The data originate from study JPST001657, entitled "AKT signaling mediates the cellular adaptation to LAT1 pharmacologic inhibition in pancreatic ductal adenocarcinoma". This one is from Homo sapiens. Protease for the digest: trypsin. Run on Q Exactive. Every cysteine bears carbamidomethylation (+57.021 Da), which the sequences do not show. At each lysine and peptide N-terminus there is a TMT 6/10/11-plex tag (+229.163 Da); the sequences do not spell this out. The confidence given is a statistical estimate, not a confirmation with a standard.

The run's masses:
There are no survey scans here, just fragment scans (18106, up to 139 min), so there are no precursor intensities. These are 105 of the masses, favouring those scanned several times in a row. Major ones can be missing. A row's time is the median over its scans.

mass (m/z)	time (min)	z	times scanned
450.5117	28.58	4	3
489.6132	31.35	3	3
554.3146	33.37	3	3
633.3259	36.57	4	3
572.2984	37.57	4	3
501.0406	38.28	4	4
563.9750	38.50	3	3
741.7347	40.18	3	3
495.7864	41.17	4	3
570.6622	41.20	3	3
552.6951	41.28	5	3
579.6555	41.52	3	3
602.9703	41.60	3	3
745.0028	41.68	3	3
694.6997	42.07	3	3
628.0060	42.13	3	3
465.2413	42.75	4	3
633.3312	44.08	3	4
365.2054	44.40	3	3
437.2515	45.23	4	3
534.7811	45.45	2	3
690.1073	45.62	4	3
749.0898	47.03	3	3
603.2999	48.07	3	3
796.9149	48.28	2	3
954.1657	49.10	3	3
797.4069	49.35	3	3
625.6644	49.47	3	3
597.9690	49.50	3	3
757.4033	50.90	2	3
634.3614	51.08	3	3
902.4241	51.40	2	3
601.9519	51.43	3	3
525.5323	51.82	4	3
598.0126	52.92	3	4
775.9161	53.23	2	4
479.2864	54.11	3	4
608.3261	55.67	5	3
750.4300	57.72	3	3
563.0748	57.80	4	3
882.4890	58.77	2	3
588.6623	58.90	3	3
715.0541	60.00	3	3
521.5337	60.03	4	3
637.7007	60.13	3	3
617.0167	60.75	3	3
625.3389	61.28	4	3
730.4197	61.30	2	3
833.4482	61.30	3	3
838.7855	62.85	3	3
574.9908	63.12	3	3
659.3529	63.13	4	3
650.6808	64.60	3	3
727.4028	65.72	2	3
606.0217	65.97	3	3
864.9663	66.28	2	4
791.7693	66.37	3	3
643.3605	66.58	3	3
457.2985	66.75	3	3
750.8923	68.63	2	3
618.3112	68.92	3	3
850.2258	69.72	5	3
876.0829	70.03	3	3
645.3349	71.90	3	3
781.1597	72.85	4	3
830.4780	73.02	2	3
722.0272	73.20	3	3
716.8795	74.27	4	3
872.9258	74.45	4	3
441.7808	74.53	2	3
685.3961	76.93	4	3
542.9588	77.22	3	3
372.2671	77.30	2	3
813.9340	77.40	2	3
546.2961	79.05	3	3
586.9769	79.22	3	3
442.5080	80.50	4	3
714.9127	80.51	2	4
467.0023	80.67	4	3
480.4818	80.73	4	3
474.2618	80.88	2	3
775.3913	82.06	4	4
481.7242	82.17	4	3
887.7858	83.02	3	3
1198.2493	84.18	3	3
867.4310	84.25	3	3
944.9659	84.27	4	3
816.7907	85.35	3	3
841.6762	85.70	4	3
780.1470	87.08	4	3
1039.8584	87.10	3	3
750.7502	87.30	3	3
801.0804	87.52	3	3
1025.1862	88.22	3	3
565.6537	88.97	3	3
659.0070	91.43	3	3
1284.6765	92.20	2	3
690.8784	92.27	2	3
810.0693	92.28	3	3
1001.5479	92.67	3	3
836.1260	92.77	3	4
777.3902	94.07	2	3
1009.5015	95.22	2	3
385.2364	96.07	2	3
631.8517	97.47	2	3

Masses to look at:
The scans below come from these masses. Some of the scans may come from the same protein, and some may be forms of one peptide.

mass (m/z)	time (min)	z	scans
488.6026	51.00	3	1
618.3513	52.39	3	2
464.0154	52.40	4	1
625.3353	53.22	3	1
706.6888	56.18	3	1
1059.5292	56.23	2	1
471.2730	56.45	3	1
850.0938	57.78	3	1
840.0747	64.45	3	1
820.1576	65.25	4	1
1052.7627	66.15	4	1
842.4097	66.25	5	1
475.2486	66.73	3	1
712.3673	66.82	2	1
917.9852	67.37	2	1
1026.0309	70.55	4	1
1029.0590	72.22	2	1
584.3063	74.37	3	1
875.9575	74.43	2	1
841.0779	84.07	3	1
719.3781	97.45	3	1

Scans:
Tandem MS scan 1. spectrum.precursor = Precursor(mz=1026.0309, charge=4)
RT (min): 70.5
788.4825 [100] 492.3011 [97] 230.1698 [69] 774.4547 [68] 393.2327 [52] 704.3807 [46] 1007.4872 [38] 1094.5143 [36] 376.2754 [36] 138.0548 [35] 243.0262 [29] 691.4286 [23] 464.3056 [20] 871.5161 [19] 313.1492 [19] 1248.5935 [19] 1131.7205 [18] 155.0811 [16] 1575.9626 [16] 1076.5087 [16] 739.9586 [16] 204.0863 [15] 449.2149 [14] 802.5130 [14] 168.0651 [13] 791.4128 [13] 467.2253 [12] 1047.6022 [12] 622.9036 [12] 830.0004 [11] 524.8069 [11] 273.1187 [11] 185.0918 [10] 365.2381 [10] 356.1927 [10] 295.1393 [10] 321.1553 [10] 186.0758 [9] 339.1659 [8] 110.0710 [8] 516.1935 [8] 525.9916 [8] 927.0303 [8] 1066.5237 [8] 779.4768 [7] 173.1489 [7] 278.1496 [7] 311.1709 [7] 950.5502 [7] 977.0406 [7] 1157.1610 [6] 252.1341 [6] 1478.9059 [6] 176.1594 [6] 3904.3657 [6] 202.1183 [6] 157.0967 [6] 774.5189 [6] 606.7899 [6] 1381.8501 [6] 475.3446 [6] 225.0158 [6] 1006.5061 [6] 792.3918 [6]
Assignments: 376.2754 y1 +K, 774.4547 y5, 1131.7205 y6 +K, 622.9036 y7^2 +L, 1381.8501 y8 +H, 691.4286 y8^2, 1478.9059 y9 +P, 739.9586 y9^2, 1575.9626 y10 +P, 788.4825 y10^2, 525.9916 y10^3, 393.2327 b1 +Y, 492.3011 b2 +V, 704.3807 b4 +PN(deam), 791.4128 b5 +S, 1007.4872 b7 +TD, 1094.5143 b8 +S, 1248.5935 b10 +PG, 779.4768 y10-H2O^2, 830.0004 y11-H2O^2, 1076.5087 b8-H2O, 365.2381 a1, 464.3056 a2, 1066.5237 a8, 155.0811 PG internal, 157.0967 SP-CO internal, 185.0918 SP internal, 252.1341 PGP internal, 273.1187 SNA internal, 339.1659 SPGP internal, 356.1927 NAAV internal, 516.1935 PN(deam)STD internal, 802.5130 PPHLK internal, 110.0710 imm H, 230.1698 cleaved tag
Peptide call: YVPN(deam)STDSPGPS(ph)QISNAAVQTTPPHLKPATEK
Confidence: highly likely

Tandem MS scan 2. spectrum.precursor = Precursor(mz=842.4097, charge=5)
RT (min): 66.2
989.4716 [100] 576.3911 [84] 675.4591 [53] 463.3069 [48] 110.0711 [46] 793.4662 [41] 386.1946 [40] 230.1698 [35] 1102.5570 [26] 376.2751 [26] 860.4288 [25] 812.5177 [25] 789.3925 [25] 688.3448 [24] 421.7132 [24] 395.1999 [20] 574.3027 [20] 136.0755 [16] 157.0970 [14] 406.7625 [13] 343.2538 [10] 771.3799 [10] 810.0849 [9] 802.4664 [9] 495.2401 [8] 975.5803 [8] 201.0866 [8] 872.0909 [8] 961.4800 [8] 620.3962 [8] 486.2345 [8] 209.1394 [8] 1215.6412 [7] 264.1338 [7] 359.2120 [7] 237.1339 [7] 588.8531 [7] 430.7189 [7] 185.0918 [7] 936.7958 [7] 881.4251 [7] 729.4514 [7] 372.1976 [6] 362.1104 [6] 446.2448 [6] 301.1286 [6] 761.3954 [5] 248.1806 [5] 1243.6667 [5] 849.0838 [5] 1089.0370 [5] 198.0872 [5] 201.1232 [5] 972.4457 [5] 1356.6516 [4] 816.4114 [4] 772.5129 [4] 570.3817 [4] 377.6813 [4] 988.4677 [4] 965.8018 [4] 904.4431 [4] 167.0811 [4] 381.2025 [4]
Assignments: 376.2751 y1 +K, 463.3069 y2 +S, 576.3911 y3 +I, 675.4591 y4 +V, 812.5177 y5 +H, 406.7625 y5^2, 975.5803 y6 +Y, 1089.0370 y17^2, 849.0838 y20^3 +PDR, 359.2120 b1 +E, 446.2448 b2 +S, 574.3027 b3 +Q, 688.3448 b4 +N, 789.3925 b5 +T, 860.4288 b6 +A, 989.4716 b7 +E, 1102.5570 b8 +I, 1215.6412 b9 +I, 1356.6516 y22-NH3^2, 771.3799 b5-H2O, 972.4457 b7-NH3, 761.3954 a5, 961.4800 a7, 157.0970 PS-CO internal, 167.0811 PS-H2O internal, 185.0918 PS internal, 201.0866 AE internal, 201.1232 IS internal, 209.1394 HV-CO internal, 237.1339 HV internal, 301.1286 YH internal, 362.1104 S(ph)PP internal, 110.0711 imm H, 136.0755 imm Y, 230.1698 cleaved tag
Peptide call: ESQNTAEIIS(ph)PPSPDRPPHSQTSGSCYYHVISK
Confidence: about even
Other possibilities: ESQNTAEIISPPS(ph)PDRPPHSQTSGSCYYHVISK, less likely
Too few site-determining ions to place the modification firmly.

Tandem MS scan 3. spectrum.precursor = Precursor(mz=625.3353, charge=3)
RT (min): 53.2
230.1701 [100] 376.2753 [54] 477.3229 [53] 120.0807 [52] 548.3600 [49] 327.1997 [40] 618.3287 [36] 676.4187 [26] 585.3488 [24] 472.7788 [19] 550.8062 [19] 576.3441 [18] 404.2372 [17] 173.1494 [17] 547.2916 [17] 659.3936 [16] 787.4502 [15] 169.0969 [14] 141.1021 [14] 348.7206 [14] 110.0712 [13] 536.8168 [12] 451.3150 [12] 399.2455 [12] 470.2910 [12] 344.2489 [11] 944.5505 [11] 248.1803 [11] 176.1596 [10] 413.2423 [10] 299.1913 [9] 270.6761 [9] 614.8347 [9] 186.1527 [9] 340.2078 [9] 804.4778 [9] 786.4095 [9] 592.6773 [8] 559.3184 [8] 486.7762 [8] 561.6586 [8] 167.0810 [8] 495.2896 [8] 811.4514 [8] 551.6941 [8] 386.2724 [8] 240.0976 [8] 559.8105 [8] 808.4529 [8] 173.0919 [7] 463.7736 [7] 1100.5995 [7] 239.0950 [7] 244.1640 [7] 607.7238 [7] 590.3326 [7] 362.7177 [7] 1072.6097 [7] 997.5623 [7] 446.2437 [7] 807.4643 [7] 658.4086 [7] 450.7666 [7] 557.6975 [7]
Assignments: 376.2753 y1 +K, 477.3229 y2 +T, 548.3600 y3 +A, 676.4187 y4 +Q, 804.4778 y5 +Q, 386.2724 b1 +R, 244.1640 b2^2 +T, 658.4086 y4-H2O, 659.3936 y4-NH3, 787.4502 y5-NH3, 470.2910 b2-NH3, 327.1997 b4-H3PO4^2, 362.7177 b5-H3PO4^2, 413.2423 b6-H3PO4^2, 486.7762 b7-H3PO4^2, 1100.5995 b8-H3PO4, 550.8062 b8-H3PO4^2, 614.8347 b9-H3PO4^2, 592.6773 p-H3PO4^3, 173.0919 AT internal, 120.0807 imm F, 230.1701 cleaved tag
Peptide call: RTPS(ph)ATFQQATK
Confidence: almost certain

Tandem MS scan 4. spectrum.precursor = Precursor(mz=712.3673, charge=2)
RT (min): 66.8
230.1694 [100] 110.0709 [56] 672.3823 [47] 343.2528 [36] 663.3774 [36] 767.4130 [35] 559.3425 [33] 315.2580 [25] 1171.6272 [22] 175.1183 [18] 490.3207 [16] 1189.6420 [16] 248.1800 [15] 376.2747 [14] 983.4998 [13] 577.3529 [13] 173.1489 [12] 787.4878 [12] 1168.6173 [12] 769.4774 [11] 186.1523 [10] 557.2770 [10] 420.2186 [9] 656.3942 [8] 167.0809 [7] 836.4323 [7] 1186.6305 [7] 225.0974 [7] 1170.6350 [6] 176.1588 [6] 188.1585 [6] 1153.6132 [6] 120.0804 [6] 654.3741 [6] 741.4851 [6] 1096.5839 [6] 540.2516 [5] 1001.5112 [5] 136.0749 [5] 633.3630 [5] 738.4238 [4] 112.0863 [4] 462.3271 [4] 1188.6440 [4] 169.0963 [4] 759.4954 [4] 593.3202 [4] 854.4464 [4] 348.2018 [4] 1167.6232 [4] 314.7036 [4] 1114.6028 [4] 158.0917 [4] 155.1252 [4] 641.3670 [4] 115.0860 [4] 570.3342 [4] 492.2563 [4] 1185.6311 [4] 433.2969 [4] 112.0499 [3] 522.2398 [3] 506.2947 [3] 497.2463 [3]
Assignments: 175.1183 y1 +R, 420.2186 y4 +SGT, 557.2770 y5 +H, 767.4130 y7 +PL, 343.2528 b1 +L, 490.3207 b2 +F, 158.0917 y1-NH3, 540.2516 y5-NH3, 836.4323 y8-H3PO4, 983.4998 y9-H3PO4, 492.2563 y9-H3PO4^2, 559.3425 b3-H3PO4, 656.3942 b4-H3PO4, 769.4774 b5-H3PO4, 315.2580 a1, 462.3271 a2, 663.3774 p-H3PO4^2, 225.0974 HS internal, 348.2018 PLH internal, 110.0709 imm H, 112.0863 imm R-NH3, 120.0804 imm F, 230.1694 cleaved tag
Peptide call: LFS(ph)PLHSGTR
Confidence: almost certain

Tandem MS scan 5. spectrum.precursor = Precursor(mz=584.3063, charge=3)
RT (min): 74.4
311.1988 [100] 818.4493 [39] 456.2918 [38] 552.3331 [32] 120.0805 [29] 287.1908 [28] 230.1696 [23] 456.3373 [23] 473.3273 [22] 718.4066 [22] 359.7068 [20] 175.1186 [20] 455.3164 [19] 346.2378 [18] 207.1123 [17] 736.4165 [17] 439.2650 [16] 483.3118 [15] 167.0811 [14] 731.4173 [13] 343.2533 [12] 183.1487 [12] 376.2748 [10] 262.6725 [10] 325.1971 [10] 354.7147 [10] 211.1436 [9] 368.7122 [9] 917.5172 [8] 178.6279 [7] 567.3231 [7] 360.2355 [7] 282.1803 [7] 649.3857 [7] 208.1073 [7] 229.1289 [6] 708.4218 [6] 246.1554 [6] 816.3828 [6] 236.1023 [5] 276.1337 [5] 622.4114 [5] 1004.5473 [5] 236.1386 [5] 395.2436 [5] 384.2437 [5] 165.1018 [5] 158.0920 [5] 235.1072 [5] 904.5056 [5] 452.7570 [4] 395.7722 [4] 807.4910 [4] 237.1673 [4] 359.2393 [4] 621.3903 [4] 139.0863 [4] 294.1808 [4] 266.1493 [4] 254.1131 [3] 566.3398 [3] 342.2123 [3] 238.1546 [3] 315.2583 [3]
Assignments: 175.1186 y1 +R, 246.1554 y2 +A, 359.2393 y3 +L, 456.2918 y4 +P, 731.4173 y6 +FQ, 818.4493 y7 +S, 917.5172 y8 +V, 1004.5473 y9 +S, 287.1908 b1 +G, 384.2437 b2 +P, 483.3118 b3 +V, 158.0920 y1-NH3, 229.1289 y2-NH3, 342.2123 y3-NH3, 439.2650 y4-NH3, 567.3231 y5-NH3, 552.3331 b4-H3PO4, 649.3857 b5-H3PO4, 736.4165 b6-H3PO4, 816.3828 b6-H2O, 455.3164 a3, 183.1487 PL-CO internal, 207.1123 SF-CO internal, 211.1436 PL internal, 235.1072 SF internal, 276.1337 FQ internal, 282.1803 PLA internal, 120.0805 imm F, 230.1696 cleaved tag
Peptide call: GPVS(ph)PSVSFQPLAR
Confidence: almost certain

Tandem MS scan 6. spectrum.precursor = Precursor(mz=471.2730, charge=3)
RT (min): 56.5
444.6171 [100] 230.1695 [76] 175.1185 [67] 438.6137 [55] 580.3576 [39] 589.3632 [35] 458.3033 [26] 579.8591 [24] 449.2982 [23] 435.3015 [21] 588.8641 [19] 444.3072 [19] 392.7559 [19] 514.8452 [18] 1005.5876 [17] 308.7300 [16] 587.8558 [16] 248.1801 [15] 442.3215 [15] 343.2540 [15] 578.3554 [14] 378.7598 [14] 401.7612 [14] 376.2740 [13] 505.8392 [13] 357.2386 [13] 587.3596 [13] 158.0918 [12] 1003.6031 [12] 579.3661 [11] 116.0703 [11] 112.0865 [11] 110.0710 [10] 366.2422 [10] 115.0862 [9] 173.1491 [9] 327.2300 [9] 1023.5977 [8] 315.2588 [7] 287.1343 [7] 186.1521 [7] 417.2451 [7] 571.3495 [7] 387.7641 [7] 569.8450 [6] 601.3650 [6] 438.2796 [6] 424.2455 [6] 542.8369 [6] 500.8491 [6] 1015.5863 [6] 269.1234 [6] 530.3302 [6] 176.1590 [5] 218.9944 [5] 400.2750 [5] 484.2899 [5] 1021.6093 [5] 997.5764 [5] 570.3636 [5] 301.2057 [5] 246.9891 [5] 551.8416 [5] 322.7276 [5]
Assignments: 175.1185 y1 +R, 417.2451 y3 +LE, 530.3302 y4 +L, 601.3650 y5 +A, 322.7276 b2^2 +GK, 158.0918 y1-NH3, 287.1343 y2-NH3, 357.2386 b3-H3PO4^2, 392.7559 b4-H3PO4^2, 449.2982 b5-H3PO4^2, 505.8392 b6-H3PO4^2, 570.3636 b7-H3PO4^2, 438.6137 p-H3PO4^3, 112.0865 imm R-NH3, 230.1695 cleaved tag
Peptide call: GKS(ph)ALLER
Confidence: almost certain

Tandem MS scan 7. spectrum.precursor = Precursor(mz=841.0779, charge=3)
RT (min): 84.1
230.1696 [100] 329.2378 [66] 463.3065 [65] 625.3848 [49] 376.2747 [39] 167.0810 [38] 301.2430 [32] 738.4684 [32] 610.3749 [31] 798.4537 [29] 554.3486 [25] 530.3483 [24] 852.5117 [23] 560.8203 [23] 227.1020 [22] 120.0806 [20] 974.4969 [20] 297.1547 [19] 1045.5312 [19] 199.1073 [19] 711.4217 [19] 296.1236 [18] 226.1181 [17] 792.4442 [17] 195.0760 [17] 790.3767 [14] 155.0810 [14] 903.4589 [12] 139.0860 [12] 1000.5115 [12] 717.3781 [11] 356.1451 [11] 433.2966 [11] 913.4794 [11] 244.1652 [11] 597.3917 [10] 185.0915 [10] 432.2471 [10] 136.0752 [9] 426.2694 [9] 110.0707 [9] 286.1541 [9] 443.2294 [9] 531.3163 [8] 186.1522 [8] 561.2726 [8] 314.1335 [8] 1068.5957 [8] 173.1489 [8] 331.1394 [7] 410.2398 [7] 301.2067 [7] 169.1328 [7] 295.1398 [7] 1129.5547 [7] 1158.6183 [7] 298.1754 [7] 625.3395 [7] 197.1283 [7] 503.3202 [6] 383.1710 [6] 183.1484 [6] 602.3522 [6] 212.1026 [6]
Assignments: 376.2747 y1 +K, 463.3065 y2 +S, 610.3749 y3 +F, 711.4217 y4 +T, 798.4537 y5 +S, 913.4794 y6 +D, 1000.5115 y7 +S, 1129.5547 y8 +E, 329.2378 b1 +V, 554.3486 b3 +PQ, 625.3848 b4 +A, 738.4684 b5 +L, 852.5117 b6 +N, 1068.5957 b8-H3PO4, 301.2430 a1, 597.3917 a4, 199.1073 PE-CO internal, 226.1181 PQ internal, 227.1020 PE internal, 297.1547 PQA internal, 356.1451 PEE internal, 410.2398 PQAL internal, 120.0806 imm F, 230.1696 cleaved tag
Peptide call: VPQALNFS(ph)PEESDSTFSK
Confidence: almost certain

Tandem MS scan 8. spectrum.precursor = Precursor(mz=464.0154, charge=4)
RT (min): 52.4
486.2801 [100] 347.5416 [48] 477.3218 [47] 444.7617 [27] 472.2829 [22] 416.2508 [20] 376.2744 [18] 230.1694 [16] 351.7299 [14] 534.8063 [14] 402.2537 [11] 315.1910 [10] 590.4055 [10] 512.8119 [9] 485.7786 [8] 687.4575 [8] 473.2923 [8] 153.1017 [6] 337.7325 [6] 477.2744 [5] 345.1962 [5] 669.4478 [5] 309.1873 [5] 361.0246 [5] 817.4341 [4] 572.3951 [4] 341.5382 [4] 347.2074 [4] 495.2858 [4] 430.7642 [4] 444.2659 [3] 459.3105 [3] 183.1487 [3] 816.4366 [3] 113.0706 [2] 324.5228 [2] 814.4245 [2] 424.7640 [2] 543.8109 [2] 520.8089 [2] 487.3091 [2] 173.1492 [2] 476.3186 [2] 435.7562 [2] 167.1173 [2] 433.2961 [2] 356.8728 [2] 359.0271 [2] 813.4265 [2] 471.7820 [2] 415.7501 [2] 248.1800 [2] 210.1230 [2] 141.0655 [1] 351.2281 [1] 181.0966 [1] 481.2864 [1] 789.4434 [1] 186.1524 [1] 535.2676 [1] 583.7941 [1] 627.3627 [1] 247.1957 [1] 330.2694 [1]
Assignments: 376.2744 y1 +K, 477.3218 y2 +T, 590.4055 y3 +L, 687.4575 y4 +P, 345.1962 b1 +D, 351.7299 b2^2 +K, 416.2508 b3^2 +E, 444.7617 b4^2 +G, 535.2676 b5^2 +T(ph), 583.7941 b6^2 +P, 459.3105 y2-H2O, 572.3951 y3-H2O, 669.4478 y4-H2O, 435.7562 b4-H2O^2, 486.2801 b5-H3PO4^2, 534.8063 b6-H3PO4^2, 487.3091 KE internal, 230.1694 cleaved tag
Peptide call: DKEGT(ph)PPLTK
Confidence: almost certain

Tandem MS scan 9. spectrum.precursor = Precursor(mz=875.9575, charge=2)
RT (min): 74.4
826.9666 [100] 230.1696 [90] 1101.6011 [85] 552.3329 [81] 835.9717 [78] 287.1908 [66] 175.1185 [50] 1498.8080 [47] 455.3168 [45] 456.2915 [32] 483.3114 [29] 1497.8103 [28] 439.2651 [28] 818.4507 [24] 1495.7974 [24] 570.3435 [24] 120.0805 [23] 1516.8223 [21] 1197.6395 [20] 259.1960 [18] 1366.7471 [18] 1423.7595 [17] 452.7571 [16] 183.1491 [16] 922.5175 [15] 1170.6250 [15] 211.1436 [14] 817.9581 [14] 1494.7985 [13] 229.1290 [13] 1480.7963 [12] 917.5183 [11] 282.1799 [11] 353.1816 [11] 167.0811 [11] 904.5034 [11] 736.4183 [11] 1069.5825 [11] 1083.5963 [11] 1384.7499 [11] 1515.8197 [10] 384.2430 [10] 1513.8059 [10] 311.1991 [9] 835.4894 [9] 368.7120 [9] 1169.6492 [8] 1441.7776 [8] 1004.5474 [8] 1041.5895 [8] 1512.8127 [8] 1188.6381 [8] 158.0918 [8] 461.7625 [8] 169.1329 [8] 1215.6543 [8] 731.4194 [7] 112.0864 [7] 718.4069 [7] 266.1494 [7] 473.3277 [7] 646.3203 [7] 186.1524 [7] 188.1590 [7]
Same neutral mass as scan 5, in a different charge state and at about the same time. Shared peaks include scan 5's b2, b3, y1, y4, y6, y7, y8 and y9.
Assignments: 175.1185 y1 +R, 456.2915 y4 +PLA, 731.4194 y6 +FQ, 818.4507 y7 +S, 917.5183 y8 +V, 1004.5474 y9 +S, 1101.6011 y10 +P, 287.1908 b1 +G, 384.2430 b2 +P, 483.3114 b3 +V, 158.0918 y1-NH3, 229.1290 y2-NH3, 439.2651 y4-NH3, 1083.5963 y10-H2O, 1170.6250 y11-H3PO4, 1366.7471 y13-H3PO4, 552.3329 b4-H3PO4, 736.4183 b6-H3PO4, 835.4894 b7-H3PO4, 922.5175 b8-H3PO4, 1069.5825 b9-H3PO4, 1197.6395 b10-H3PO4, 259.1960 a1, 455.3168 a3, 826.9666 p-H3PO4^2, 183.1491 PL-CO internal, 211.1436 PL internal, 282.1799 PLA internal, 646.3203 PSVSFQ internal, 112.0864 imm R-NH3, 120.0805 imm F, 230.1696 cleaved tag
Peptide call: GPVS(ph)PSVSFQPLAR
Confidence: almost certain

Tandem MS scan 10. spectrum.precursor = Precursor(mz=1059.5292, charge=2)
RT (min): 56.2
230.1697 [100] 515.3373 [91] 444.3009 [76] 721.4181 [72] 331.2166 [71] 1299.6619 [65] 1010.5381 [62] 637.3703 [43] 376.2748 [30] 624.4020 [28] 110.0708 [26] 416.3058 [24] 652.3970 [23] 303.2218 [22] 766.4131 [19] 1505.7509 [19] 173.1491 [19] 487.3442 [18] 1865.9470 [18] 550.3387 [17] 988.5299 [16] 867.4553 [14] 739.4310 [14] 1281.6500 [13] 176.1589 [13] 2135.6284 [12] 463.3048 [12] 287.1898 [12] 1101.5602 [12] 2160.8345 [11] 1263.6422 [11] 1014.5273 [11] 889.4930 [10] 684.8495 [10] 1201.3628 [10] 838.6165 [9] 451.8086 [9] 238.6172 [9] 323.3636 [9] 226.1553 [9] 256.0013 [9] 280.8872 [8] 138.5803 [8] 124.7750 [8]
Assignments: 376.2748 y1 +K, 463.3048 y2 +S, 550.3387 y3 +S, 637.3703 y4 +S, 766.4131 y5 +E, 867.4553 y6 +T, 1014.5273 y7 +F, 1101.5602 y8 +S, 1299.6619 y10 +PT, 331.2166 b1 +T, 444.3009 b2 +I, 515.3373 b3 +A, 652.3970 b4 +H, 1281.6500 y10-H2O, 684.8495 y11-H3PO4^2, 1505.7509 y12-H3PO4, 721.4181 b5-H3PO4, 303.2218 a1, 416.3058 a2, 487.3442 a3, 624.4020 a4, 1010.5381 p-H3PO4^2, 110.0708 imm H, 230.1697 cleaved tag
Peptide call: TIAHS(ph)PTSFTESSSK
Confidence: highly likely
Other possibilities: TIAHSPT(ph)SFTESSSK, less likely
Too few site-determining ions to place the modification firmly.

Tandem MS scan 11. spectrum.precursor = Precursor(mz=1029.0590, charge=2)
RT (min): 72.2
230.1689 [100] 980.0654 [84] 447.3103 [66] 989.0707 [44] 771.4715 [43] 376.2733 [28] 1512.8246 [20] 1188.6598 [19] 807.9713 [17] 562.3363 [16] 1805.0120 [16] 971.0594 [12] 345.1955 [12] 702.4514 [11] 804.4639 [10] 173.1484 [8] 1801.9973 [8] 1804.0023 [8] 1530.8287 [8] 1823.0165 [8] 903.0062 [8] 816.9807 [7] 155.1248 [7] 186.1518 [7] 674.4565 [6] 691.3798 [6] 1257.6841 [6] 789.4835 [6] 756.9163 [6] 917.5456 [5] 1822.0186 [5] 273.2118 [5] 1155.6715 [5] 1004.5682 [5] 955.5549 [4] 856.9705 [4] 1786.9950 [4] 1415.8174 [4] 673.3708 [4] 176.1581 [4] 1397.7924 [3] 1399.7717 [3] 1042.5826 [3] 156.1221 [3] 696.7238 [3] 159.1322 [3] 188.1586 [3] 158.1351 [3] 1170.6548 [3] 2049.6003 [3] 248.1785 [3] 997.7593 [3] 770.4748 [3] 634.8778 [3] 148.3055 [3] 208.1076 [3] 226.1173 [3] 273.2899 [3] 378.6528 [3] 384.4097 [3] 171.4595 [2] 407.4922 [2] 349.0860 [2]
Assignments: 376.2733 y1 +K, 447.3103 y2 +A, 562.3363 y3 +D, 691.3798 y4 +E, 804.4639 y5 +L, 917.5456 y6 +L, 1004.5682 y7 +S, 1188.6598 y9 +PS, 345.1955 b1 +D, 702.4514 b2 +K, 673.3708 y4-H2O, 1170.6548 y9-H2O, 1257.6841 y10-H3PO4, 807.9713 y11-H3PO4^2, 771.4715 b3-H3PO4, 955.5549 b5-H3PO4, 1042.5826 b6-H3PO4, 1155.6715 b7-H3PO4, 634.8778 b8-H3PO4^2, 1397.7924 b9-H3PO4, 1512.8246 b10-H3PO4, 756.9163 b10-H3PO4^2, 674.4565 a2, 980.0654 p-H3PO4^2, 230.1689 cleaved tag
Peptide call: DKS(ph)PSSLLEDAK
Confidence: highly likely
Other possibilities: DKSPS(ph)SLLEDAK, less likely
Too few site-determining ions to place the modification firmly.

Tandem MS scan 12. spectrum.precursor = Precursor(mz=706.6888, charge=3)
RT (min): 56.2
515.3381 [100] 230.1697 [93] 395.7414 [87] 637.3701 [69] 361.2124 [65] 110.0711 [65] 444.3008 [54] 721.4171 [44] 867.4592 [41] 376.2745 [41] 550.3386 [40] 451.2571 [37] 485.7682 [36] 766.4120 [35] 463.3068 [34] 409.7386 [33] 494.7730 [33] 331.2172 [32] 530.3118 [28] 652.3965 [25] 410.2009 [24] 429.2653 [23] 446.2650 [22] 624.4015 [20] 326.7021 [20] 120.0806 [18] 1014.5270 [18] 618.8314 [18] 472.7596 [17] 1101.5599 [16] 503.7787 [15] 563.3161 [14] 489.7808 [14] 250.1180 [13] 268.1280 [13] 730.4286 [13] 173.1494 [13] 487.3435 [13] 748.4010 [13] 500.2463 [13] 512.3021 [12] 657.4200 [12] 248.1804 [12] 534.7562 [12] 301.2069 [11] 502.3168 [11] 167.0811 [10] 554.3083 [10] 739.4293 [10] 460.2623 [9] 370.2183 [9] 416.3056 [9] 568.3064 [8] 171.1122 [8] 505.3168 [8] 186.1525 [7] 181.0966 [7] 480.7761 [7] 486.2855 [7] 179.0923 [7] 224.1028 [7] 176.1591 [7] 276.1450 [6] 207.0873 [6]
The same neutral mass as scan 10, in a different charge state and at about the same time. The peaks in common include scan 10's y1, y2, y3, y4, y5, y6, y7 and y8.
Assignments: 376.2745 y1 +K, 463.3068 y2 +S, 550.3386 y3 +S, 637.3701 y4 +S, 766.4120 y5 +E, 867.4592 y6 +T, 1014.5270 y7 +F, 1101.5599 y8 +S, 331.2172 b1 +T, 444.3008 b2 +I, 515.3381 b3 +A, 652.3965 b4 +H, 326.7021 b4^2, 410.2009 b5^2 +S(ph), 748.4010 y5-H2O, 721.4171 b5-H3PO4, 361.2124 b5-H3PO4^2, 409.7386 b6-H3PO4^2, 460.2623 b7-H3PO4^2, 500.2463 b7-H2O^2, 503.7787 b8-H3PO4^2, 416.3056 a2, 487.3435 a3, 624.4015 a4, 110.0711 imm H, 120.0806 imm F, 230.1697 cleaved tag
Peptide call: TIAHS(ph)PTSFTESSSK
Confidence: almost certain

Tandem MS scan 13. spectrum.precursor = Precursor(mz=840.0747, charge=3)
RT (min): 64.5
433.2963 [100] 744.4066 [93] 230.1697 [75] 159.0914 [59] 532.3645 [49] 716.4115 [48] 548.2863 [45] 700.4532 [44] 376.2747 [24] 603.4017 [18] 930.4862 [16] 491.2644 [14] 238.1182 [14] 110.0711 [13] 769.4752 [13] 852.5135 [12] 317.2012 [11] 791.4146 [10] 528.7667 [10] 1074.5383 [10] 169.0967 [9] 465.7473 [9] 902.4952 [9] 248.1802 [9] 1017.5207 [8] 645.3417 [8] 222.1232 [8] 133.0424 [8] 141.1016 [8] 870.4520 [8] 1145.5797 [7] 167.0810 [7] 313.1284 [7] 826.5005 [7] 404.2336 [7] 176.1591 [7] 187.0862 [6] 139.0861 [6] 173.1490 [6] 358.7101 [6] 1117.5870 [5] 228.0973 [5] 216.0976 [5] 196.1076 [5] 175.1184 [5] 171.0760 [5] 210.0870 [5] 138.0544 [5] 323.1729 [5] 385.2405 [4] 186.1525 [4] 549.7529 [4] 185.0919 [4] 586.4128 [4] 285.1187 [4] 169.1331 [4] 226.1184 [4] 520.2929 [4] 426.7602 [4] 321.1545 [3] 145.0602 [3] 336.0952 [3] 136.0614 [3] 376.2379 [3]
Assignments: 376.2747 y1 +K, 433.2963 y2 +G, 532.3645 y3 +V, 603.4017 y4 +A, 700.4532 y5 +P, 317.2012 b1 +S, 404.2336 b2 +S, 491.2644 b3 +S, 548.2863 b4 +G, 645.3417 b5 +P, 744.4066 b6 +V, 930.4862 b7 +W, 1017.5207 b8 +S, 1074.5383 b9 +G, 1145.5797 b10 +A, 769.4752 y6-H3PO4, 385.2405 y6-H3PO4^2, 376.2379 a2, 520.2929 a4, 716.4115 a6, 902.4952 a7, 1117.5870 a10, 141.1016 PA-CO internal, 145.0602 SG internal, 169.0967 PA internal, 216.0976 SGA internal, 336.0952 S(ph)PA internal, 133.0424 imm C(cam), 159.0914 imm W, 230.1697 cleaved tag
Peptide call: SSSGPVWSGASSACTS(ph)PAVGK
Confidence: almost certain

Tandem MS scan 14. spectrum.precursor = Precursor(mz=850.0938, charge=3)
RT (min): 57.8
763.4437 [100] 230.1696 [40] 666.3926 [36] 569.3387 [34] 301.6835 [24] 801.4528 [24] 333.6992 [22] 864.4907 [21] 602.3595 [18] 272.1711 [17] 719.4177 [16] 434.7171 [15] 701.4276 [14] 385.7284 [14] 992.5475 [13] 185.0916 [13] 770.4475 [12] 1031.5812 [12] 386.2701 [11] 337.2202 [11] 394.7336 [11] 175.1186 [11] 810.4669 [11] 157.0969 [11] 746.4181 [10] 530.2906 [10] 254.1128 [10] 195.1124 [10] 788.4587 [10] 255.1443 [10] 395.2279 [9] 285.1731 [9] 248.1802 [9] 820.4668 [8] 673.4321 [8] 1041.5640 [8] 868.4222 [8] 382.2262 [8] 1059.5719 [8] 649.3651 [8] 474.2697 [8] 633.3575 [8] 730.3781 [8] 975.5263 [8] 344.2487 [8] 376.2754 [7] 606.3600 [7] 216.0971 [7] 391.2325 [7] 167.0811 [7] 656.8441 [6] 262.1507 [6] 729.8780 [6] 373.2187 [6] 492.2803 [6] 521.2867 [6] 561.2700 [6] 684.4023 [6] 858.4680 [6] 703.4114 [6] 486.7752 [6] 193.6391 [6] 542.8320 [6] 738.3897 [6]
Assignments: 175.1186 y1 +R, 272.1711 y2 +P, 373.2187 y3 +T, 569.3387 y5 +PV, 285.1731 y5^2, 666.3926 y6 +P, 333.6992 y6^2, 763.4437 y7 +P, 382.2262 y7^2, 864.4907 y8 +T, 992.5475 y9 +Q, 386.2701 b1 +R, 193.6391 b1^2, 255.1443 y2-NH3, 649.3651 y6-NH3, 746.4181 y7-NH3, 975.5263 y9-NH3, 602.3595 b3-H3PO4, 301.6835 b3-H3PO4^2, 701.4276 b4-H3PO4, 788.4587 b5-H3PO4, 868.4222 b5-H2O, 394.7336 b5-H3PO4^2, 434.7171 b5-H2O^2, 486.7752 b7-H3PO4^2, 1059.5719 b8-H3PO4, 530.2906 b8-H3PO4^2, 729.8780 b12-H3PO4^2, 157.0969 SP-CO internal, 167.0811 SP-H2O internal, 185.0916 SP internal, 195.1124 PP internal, 216.0971 SQ internal, 391.2325 PPPV internal, 395.2279 PPVT internal, 492.2803 PPPVT internal, 230.1696 cleaved tag, 730.3781 b12-H3PO4^2 13C
Peptide call: RFS(ph)VSPSSPSSQQTPPPVTPR
Confidence: almost certain

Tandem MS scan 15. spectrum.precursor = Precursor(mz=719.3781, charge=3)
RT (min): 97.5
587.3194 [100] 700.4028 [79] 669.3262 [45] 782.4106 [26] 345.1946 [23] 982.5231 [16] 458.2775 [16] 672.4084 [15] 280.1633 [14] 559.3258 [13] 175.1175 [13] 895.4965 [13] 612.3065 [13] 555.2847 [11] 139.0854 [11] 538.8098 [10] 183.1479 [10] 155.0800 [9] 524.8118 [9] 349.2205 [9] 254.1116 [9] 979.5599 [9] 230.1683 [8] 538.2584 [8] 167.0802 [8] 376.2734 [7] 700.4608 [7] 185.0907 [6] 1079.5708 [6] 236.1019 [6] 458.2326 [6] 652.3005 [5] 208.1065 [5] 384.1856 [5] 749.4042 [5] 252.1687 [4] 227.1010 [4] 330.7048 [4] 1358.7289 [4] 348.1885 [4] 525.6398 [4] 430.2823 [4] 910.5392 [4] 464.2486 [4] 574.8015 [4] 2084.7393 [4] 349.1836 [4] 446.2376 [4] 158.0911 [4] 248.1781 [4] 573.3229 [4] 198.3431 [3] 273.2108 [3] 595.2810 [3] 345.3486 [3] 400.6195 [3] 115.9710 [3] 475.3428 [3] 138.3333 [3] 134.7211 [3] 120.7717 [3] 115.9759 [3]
Assignments: 175.1175 y1 +R, 458.2326 y4 +GPE, 555.2847 y5 +P, 612.3065 y6 +G, 669.3262 y7 +G, 782.4106 y8 +L, 895.4965 y9 +L, 982.5231 y10 +S, 1079.5708 y11 +P, 345.1946 b1 +D, 458.2775 b2 +L, 587.3194 b3 +E, 700.4028 b4 +L, 910.5392 b6 +PL, 158.0911 y1-NH3, 384.1856 y3-NH3, 538.2584 y5-NH3, 595.2810 y6-NH3, 652.3005 y7-NH3, 574.8015 y12-H3PO4^2, 1358.7289 y14-H3PO4, 979.5599 b7-H3PO4, 430.2823 a2, 559.3258 a3, 672.4084 a4, 155.0800 GP internal, 167.0802 PS-H2O internal, 185.0907 PS internal, 227.1010 PE internal, 230.1683 cleaved tag
Peptide call: DLELPLS(ph)PSLLGGPGPER
Confidence: almost certain

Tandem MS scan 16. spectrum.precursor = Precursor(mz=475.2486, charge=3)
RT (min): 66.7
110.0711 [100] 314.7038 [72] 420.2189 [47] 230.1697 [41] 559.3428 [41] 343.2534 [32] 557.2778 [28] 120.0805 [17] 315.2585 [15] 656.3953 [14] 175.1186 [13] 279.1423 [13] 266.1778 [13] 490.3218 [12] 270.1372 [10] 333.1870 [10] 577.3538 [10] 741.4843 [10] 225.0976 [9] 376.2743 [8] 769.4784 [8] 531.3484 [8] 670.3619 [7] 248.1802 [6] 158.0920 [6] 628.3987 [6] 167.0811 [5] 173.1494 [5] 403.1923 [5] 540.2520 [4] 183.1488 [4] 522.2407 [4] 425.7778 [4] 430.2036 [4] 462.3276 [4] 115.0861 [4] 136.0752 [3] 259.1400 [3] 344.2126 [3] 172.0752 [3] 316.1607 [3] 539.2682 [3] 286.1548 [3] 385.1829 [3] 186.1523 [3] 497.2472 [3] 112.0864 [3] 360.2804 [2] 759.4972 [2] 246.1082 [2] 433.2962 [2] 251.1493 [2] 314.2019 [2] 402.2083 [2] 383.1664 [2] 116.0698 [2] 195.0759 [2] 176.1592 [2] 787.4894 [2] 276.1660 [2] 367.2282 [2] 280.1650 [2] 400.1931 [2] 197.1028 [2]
The same neutral mass as scan 4, at another charge and at about the same time. Recurring here: scan 4's b1, b2, y1, y4 and y5.
Assignments: 175.1186 y1 +R, 276.1660 y2 +T, 333.1870 y3 +G, 420.2189 y4 +S, 557.2778 y5 +H, 279.1423 y5^2, 670.3619 y6 +L, 343.2534 b1 +L, 490.3218 b2 +F, 158.0920 y1-NH3, 259.1400 y2-NH3, 316.1607 y3-NH3, 402.2083 y4-H2O, 403.1923 y4-NH3, 539.2682 y5-H2O, 540.2520 y5-NH3, 270.1372 y5-H2O^2, 559.3428 b3-H3PO4, 656.3953 b4-H3PO4, 769.4784 b5-H3PO4, 315.2585 a1, 462.3276 a2, 197.1028 HS-CO internal, 225.0976 HS internal, 246.1082 SGT internal, 251.1493 LH internal, 383.1664 HSGT internal, 110.0711 imm H, 112.0864 imm R-NH3, 120.0805 imm F, 230.1697 cleaved tag
Peptide call: LFS(ph)PLHSGTR
Confidence: almost certain

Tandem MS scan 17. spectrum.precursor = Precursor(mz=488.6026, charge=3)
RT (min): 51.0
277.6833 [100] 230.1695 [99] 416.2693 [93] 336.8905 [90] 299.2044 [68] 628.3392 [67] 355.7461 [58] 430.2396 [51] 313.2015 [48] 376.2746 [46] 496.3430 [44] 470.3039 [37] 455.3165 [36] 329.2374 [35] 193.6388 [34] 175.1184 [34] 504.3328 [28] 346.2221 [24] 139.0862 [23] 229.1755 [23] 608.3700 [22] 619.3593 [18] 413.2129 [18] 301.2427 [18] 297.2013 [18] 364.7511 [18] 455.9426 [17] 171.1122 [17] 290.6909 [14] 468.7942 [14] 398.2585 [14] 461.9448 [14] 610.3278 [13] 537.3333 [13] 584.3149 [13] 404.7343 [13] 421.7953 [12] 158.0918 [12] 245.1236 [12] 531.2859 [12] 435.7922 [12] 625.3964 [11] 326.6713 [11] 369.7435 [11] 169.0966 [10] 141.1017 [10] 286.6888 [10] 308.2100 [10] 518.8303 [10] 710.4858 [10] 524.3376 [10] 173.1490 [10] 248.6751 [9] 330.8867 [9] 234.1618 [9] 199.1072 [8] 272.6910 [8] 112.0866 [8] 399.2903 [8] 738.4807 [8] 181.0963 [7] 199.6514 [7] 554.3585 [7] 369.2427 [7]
Assignments: 175.1184 y1 +R, 430.2396 y4 +PAS, 531.2859 y5 +T, 628.3392 y6 +P, 193.6388 b1^2 +R, 326.6713 b3^2 +VS(ph), 158.0918 y1-NH3, 245.1236 y2-NH3, 413.2129 y4-NH3, 610.3278 y6-H2O, 554.3585 b3-H3PO4, 277.6833 b3-H3PO4^2, 625.3964 b4-H3PO4, 313.2015 b4-H3PO4^2, 738.4807 b5-H3PO4, 369.7435 b5-H3PO4^2, 468.7942 b7-H3PO4^2, 455.9426 p-H3PO4^3, 112.0866 imm R-NH3, 230.1695 cleaved tag
Peptide call: RVS(ph)ALPTPASR
Confidence: almost certain

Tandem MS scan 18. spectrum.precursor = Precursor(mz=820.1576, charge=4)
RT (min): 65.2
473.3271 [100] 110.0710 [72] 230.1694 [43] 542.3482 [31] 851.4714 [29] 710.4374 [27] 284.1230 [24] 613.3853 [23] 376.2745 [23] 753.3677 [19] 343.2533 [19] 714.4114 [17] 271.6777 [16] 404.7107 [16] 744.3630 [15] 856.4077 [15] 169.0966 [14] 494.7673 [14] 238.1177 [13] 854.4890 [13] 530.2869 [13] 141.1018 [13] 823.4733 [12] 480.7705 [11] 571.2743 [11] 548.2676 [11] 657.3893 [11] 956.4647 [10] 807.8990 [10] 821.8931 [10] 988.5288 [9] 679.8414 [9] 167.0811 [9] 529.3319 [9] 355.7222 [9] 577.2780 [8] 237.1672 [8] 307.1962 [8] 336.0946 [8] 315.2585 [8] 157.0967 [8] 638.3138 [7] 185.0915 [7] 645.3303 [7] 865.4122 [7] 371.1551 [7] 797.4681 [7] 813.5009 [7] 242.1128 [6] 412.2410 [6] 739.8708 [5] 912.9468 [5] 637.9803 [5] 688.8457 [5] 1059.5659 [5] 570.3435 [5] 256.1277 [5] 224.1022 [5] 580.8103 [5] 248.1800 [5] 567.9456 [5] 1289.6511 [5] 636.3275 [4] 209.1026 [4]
Assignments: 376.2745 y1 +K, 473.3271 y2 +P, 237.1672 y2^2, 404.7107 y5^2 +PAS(ph), 343.2533 b1 +L, 529.3319 b2 +W, 657.3893 b3 +Q, 714.4114 b4 +G, 851.4714 b5 +H, 988.5288 b6 +H, 494.7673 b6^2, 1059.5659 b7 +A, 530.2869 b7^2, 580.8103 b8^2 +T, 1289.6511 b9 +E, 645.3303 b9^2, 688.8457 b10^2 +S, 753.3677 b11^2 +E, 821.8931 b12^2 +H, 548.2676 b12^3, 865.4122 b13^2 +S, 577.2780 b13^3, 542.3482 y3-H3PO4, 271.6777 y3-H3PO4^2, 613.3853 y4-H3PO4, 307.1962 y4-H3PO4^2, 710.4374 y5-H3PO4, 355.7222 y5-H3PO4^2, 797.4681 y6-H3PO4, 854.4890 y7-H3PO4, 636.3275 b9-H2O^2, 679.8414 b10-H2O^2, 744.3630 b11-H2O^2, 912.9468 b14-H2O^2, 956.4647 b15-H2O^2, 315.2585 a1, 823.4733 a5, 141.1018 PA-CO internal, 157.0967 SP-CO internal, 167.0811 SP-H2O internal, 169.0966 PA internal, 185.0915 SP internal, 209.1026 HA internal, 224.1022 GSP-H2O internal, 238.1177 SPA-H2O internal, 242.1128 GSP internal, 256.1277 SPA internal, 284.1230 PAD internal, 336.0946 PAS(ph) internal, 371.1551 SPAD internal, 110.0710 imm H, 230.1694 cleaved tag
Peptide call: LWQGHHATESEHSLSPADLGSPAS(ph)PK
Confidence: almost certain

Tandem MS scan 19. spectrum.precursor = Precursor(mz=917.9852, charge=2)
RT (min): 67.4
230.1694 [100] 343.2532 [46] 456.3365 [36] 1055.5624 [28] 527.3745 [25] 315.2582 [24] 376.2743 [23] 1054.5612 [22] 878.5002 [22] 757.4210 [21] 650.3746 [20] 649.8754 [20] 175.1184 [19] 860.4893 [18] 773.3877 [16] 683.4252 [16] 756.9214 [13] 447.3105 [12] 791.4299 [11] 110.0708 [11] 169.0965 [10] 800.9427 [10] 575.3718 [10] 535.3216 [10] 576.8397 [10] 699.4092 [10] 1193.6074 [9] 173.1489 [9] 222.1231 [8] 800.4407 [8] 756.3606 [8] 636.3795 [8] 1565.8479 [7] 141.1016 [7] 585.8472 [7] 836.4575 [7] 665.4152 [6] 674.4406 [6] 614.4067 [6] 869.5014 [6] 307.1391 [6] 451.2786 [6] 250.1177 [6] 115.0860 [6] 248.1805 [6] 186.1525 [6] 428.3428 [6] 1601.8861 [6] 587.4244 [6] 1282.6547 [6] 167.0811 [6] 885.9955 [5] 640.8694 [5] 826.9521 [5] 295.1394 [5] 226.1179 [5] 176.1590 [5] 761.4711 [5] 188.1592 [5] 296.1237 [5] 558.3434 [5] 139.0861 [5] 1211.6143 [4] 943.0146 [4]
Assignments: 175.1184 y1 +R, 773.3877 y8, 1054.5612 y11 +PAL, 343.2532 b1 +L, 456.3365 b2 +L, 527.3745 b3 +A, 614.4067 b4 +S, 756.3606 y8-NH3, 683.4252 b5-H3PO4, 315.2582 a1, 428.3428 a2, 230.1694 cleaved tag, 1055.5624 y11 13C
Peptide call: LLASS(ph)PALPSSGAQAR
Confidence: highly likely

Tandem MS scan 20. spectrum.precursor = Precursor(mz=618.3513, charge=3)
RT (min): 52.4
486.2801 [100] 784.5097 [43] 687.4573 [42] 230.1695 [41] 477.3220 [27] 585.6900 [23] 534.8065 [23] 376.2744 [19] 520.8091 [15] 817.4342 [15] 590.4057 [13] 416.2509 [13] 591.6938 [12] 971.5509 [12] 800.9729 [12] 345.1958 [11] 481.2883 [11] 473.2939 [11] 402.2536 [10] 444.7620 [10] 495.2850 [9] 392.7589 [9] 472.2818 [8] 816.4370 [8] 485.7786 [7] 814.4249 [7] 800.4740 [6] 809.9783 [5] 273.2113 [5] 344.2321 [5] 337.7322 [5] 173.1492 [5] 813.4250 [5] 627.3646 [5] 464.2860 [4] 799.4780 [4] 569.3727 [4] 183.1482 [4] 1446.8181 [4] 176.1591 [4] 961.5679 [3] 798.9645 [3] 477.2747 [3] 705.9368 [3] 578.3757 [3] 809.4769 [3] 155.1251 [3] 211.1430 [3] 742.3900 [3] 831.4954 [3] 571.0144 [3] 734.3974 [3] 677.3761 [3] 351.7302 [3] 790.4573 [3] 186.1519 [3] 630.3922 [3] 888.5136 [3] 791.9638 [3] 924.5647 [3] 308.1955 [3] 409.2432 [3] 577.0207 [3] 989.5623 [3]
Same neutral mass as scan 8, at another charge and at about the same time. Recurring here: that scan's b1, b2^2, b3^2, b4^2, y1, y2, y3 and y4.
Assignments: 376.2744 y1 +K, 477.3220 y2 +T, 590.4057 y3 +L, 687.4573 y4 +P, 344.2321 y4^2, 784.5097 y5 +P, 392.7589 y5^2, 345.1958 b1 +D, 351.7302 b2^2 +K, 831.4954 b3 +E, 416.2509 b3^2, 888.5136 b4 +G, 444.7620 b4^2, 924.5647 y7-H3PO4, 705.9368 y9-H3PO4^2, 971.5509 b5-H3PO4, 486.2801 b5-H3PO4^2, 534.8065 b6-H3PO4^2, 585.6900 p-H3PO4^3, 183.1482 PL-CO internal, 211.1430 PL internal, 308.1955 PPL internal, 409.2432 PPLT internal, 230.1695 cleaved tag
Peptide call: DKEGT(ph)PPLTK
Confidence: almost certain

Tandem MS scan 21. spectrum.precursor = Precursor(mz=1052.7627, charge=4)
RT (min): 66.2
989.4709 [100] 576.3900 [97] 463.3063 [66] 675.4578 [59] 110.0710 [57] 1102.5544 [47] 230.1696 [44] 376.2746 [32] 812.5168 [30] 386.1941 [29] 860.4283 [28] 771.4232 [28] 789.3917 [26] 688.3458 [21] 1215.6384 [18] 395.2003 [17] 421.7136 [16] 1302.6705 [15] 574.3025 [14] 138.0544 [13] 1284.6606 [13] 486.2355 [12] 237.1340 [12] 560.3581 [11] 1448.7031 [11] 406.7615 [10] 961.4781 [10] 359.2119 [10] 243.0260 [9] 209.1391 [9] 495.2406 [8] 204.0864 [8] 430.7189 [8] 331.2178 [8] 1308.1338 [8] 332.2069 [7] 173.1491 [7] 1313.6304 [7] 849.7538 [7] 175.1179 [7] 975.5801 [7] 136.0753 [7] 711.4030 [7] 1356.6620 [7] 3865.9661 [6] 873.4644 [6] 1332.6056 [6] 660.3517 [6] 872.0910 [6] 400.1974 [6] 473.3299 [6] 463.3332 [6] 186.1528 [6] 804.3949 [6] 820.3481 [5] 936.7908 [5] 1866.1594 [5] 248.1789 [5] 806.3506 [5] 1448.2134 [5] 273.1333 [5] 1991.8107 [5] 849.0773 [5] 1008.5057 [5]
Assignments: 376.2746 y1 +K, 463.3063 y2 +S, 576.3900 y3 +I, 675.4578 y4 +V, 812.5168 y5 +H, 406.7615 y5^2, 975.5801 y6 +Y, 849.0773 y20^3, 359.2119 b1 +E, 574.3025 b3 +SQ, 688.3458 b4 +N, 789.3917 b5 +T, 860.4283 b6 +A, 989.4709 b7 +E, 1102.5544 b8 +I, 1215.6384 b9 +I, 1302.6705 b10 +S, 1448.2134 y24-H3PO4^2, 1284.6606 b10-H2O, 331.2178 a1, 660.3517 a4, 961.4781 a7, 209.1391 HV-CO internal, 237.1340 HV internal, 400.1974 YHV internal, 110.0710 imm H, 136.0753 imm Y, 230.1696 cleaved tag, 1448.7031 y24-H3PO4^2 13C
Peptide call: ESQNTAEIISPPS(ph)PDRPPHSQTSGSCYYHVISK
Confidence: about even
Other possibilities: ESQNTAEIISPPSPDRPPHS(ph)QTSGSCYYHVISK, less likely; ESQNTAEIISPPSPDRPPHSQTS(ph)GSCYYHVISK, less likely; ESQNTAEIISPPSPDRPPHSQT(ph)SGSCYYHVISK, less likely
Too few site-determining ions to place the modification firmly.

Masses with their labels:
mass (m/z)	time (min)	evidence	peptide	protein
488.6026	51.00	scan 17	RVS(ph)ALPTPASR	GTSE1
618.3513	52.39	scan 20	DKEGT(ph)PPLTK	KMT2A
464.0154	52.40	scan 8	DKEGT(ph)PPLTK	KMT2A
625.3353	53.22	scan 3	RTPS(ph)ATFQQATK	KMT2A
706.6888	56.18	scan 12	TIAHS(ph)PTSFTESSSK	KMT2A
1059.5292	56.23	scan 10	TIAHS(ph)PTSFTESSSK (site uncertain)	KMT2A
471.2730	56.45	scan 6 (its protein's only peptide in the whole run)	GKS(ph)ALLER	TRAPPC5 (rests on one peptide)
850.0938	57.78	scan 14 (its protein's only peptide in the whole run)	RFS(ph)VSPSSPSSQQTPPPVTPR	DOCK1 (rests on one peptide)
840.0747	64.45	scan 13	SSSGPVWSGASSACTS(ph)PAVGK	GTSE1
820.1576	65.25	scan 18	LWQGHHATESEHSLSPADLGSPAS(ph)PK	NAB1
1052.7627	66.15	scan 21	ESQNTAEIISPPS(ph)PDRPPHSQTSGSCYYHVISK (site uncertain)	KMT2A
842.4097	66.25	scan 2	ESQNTAEIIS(ph)PPSPDRPPHSQTSGSCYYHVISK (site uncertain)	KMT2A
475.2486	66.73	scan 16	LFS(ph)PLHSGTR	KMT2A
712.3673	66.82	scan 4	LFS(ph)PLHSGTR	KMT2A
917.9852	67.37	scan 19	LLASS(ph)PALPSSGAQAR	GTSE1
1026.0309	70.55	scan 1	YVPN(deam)STDSPGPS(ph)QISNAAVQTTPPHLKPATEK	KMT2A
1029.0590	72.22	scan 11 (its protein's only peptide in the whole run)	DKS(ph)PSSLLEDAK (site uncertain)	ABL2 (rests on one peptide)
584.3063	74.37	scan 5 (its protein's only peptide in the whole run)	GPVS(ph)PSVSFQPLAR	MAVS (rests on one peptide)
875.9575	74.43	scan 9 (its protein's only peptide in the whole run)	GPVS(ph)PSVSFQPLAR	MAVS (rests on one peptide)
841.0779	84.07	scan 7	VPQALNFS(ph)PEESDSTFSK	GTSE1
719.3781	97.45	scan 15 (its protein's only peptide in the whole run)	DLELPLS(ph)PSLLGGPGPER	ELK1 (rests on one peptide)

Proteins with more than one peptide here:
- Scans 1, 2, 3, 4, 8, 10, 12, 16, 20 and 21: 6 peptides of Histone-lysine N-methyltransferase 2A (KMT2A, Q03164). These scans cover residues 258-269, 333-342, 678-687, 2094-2141 and 3046-3077 of its 3969 residues.
- Scans 7, 13, 17 and 19: 4 peptides of G2 and S phase-expressed protein 1 (GTSE1, Q9NYZ3). These scans cover residues 183-198, 330-350, 526-536 and 604-621 of its 739 residues.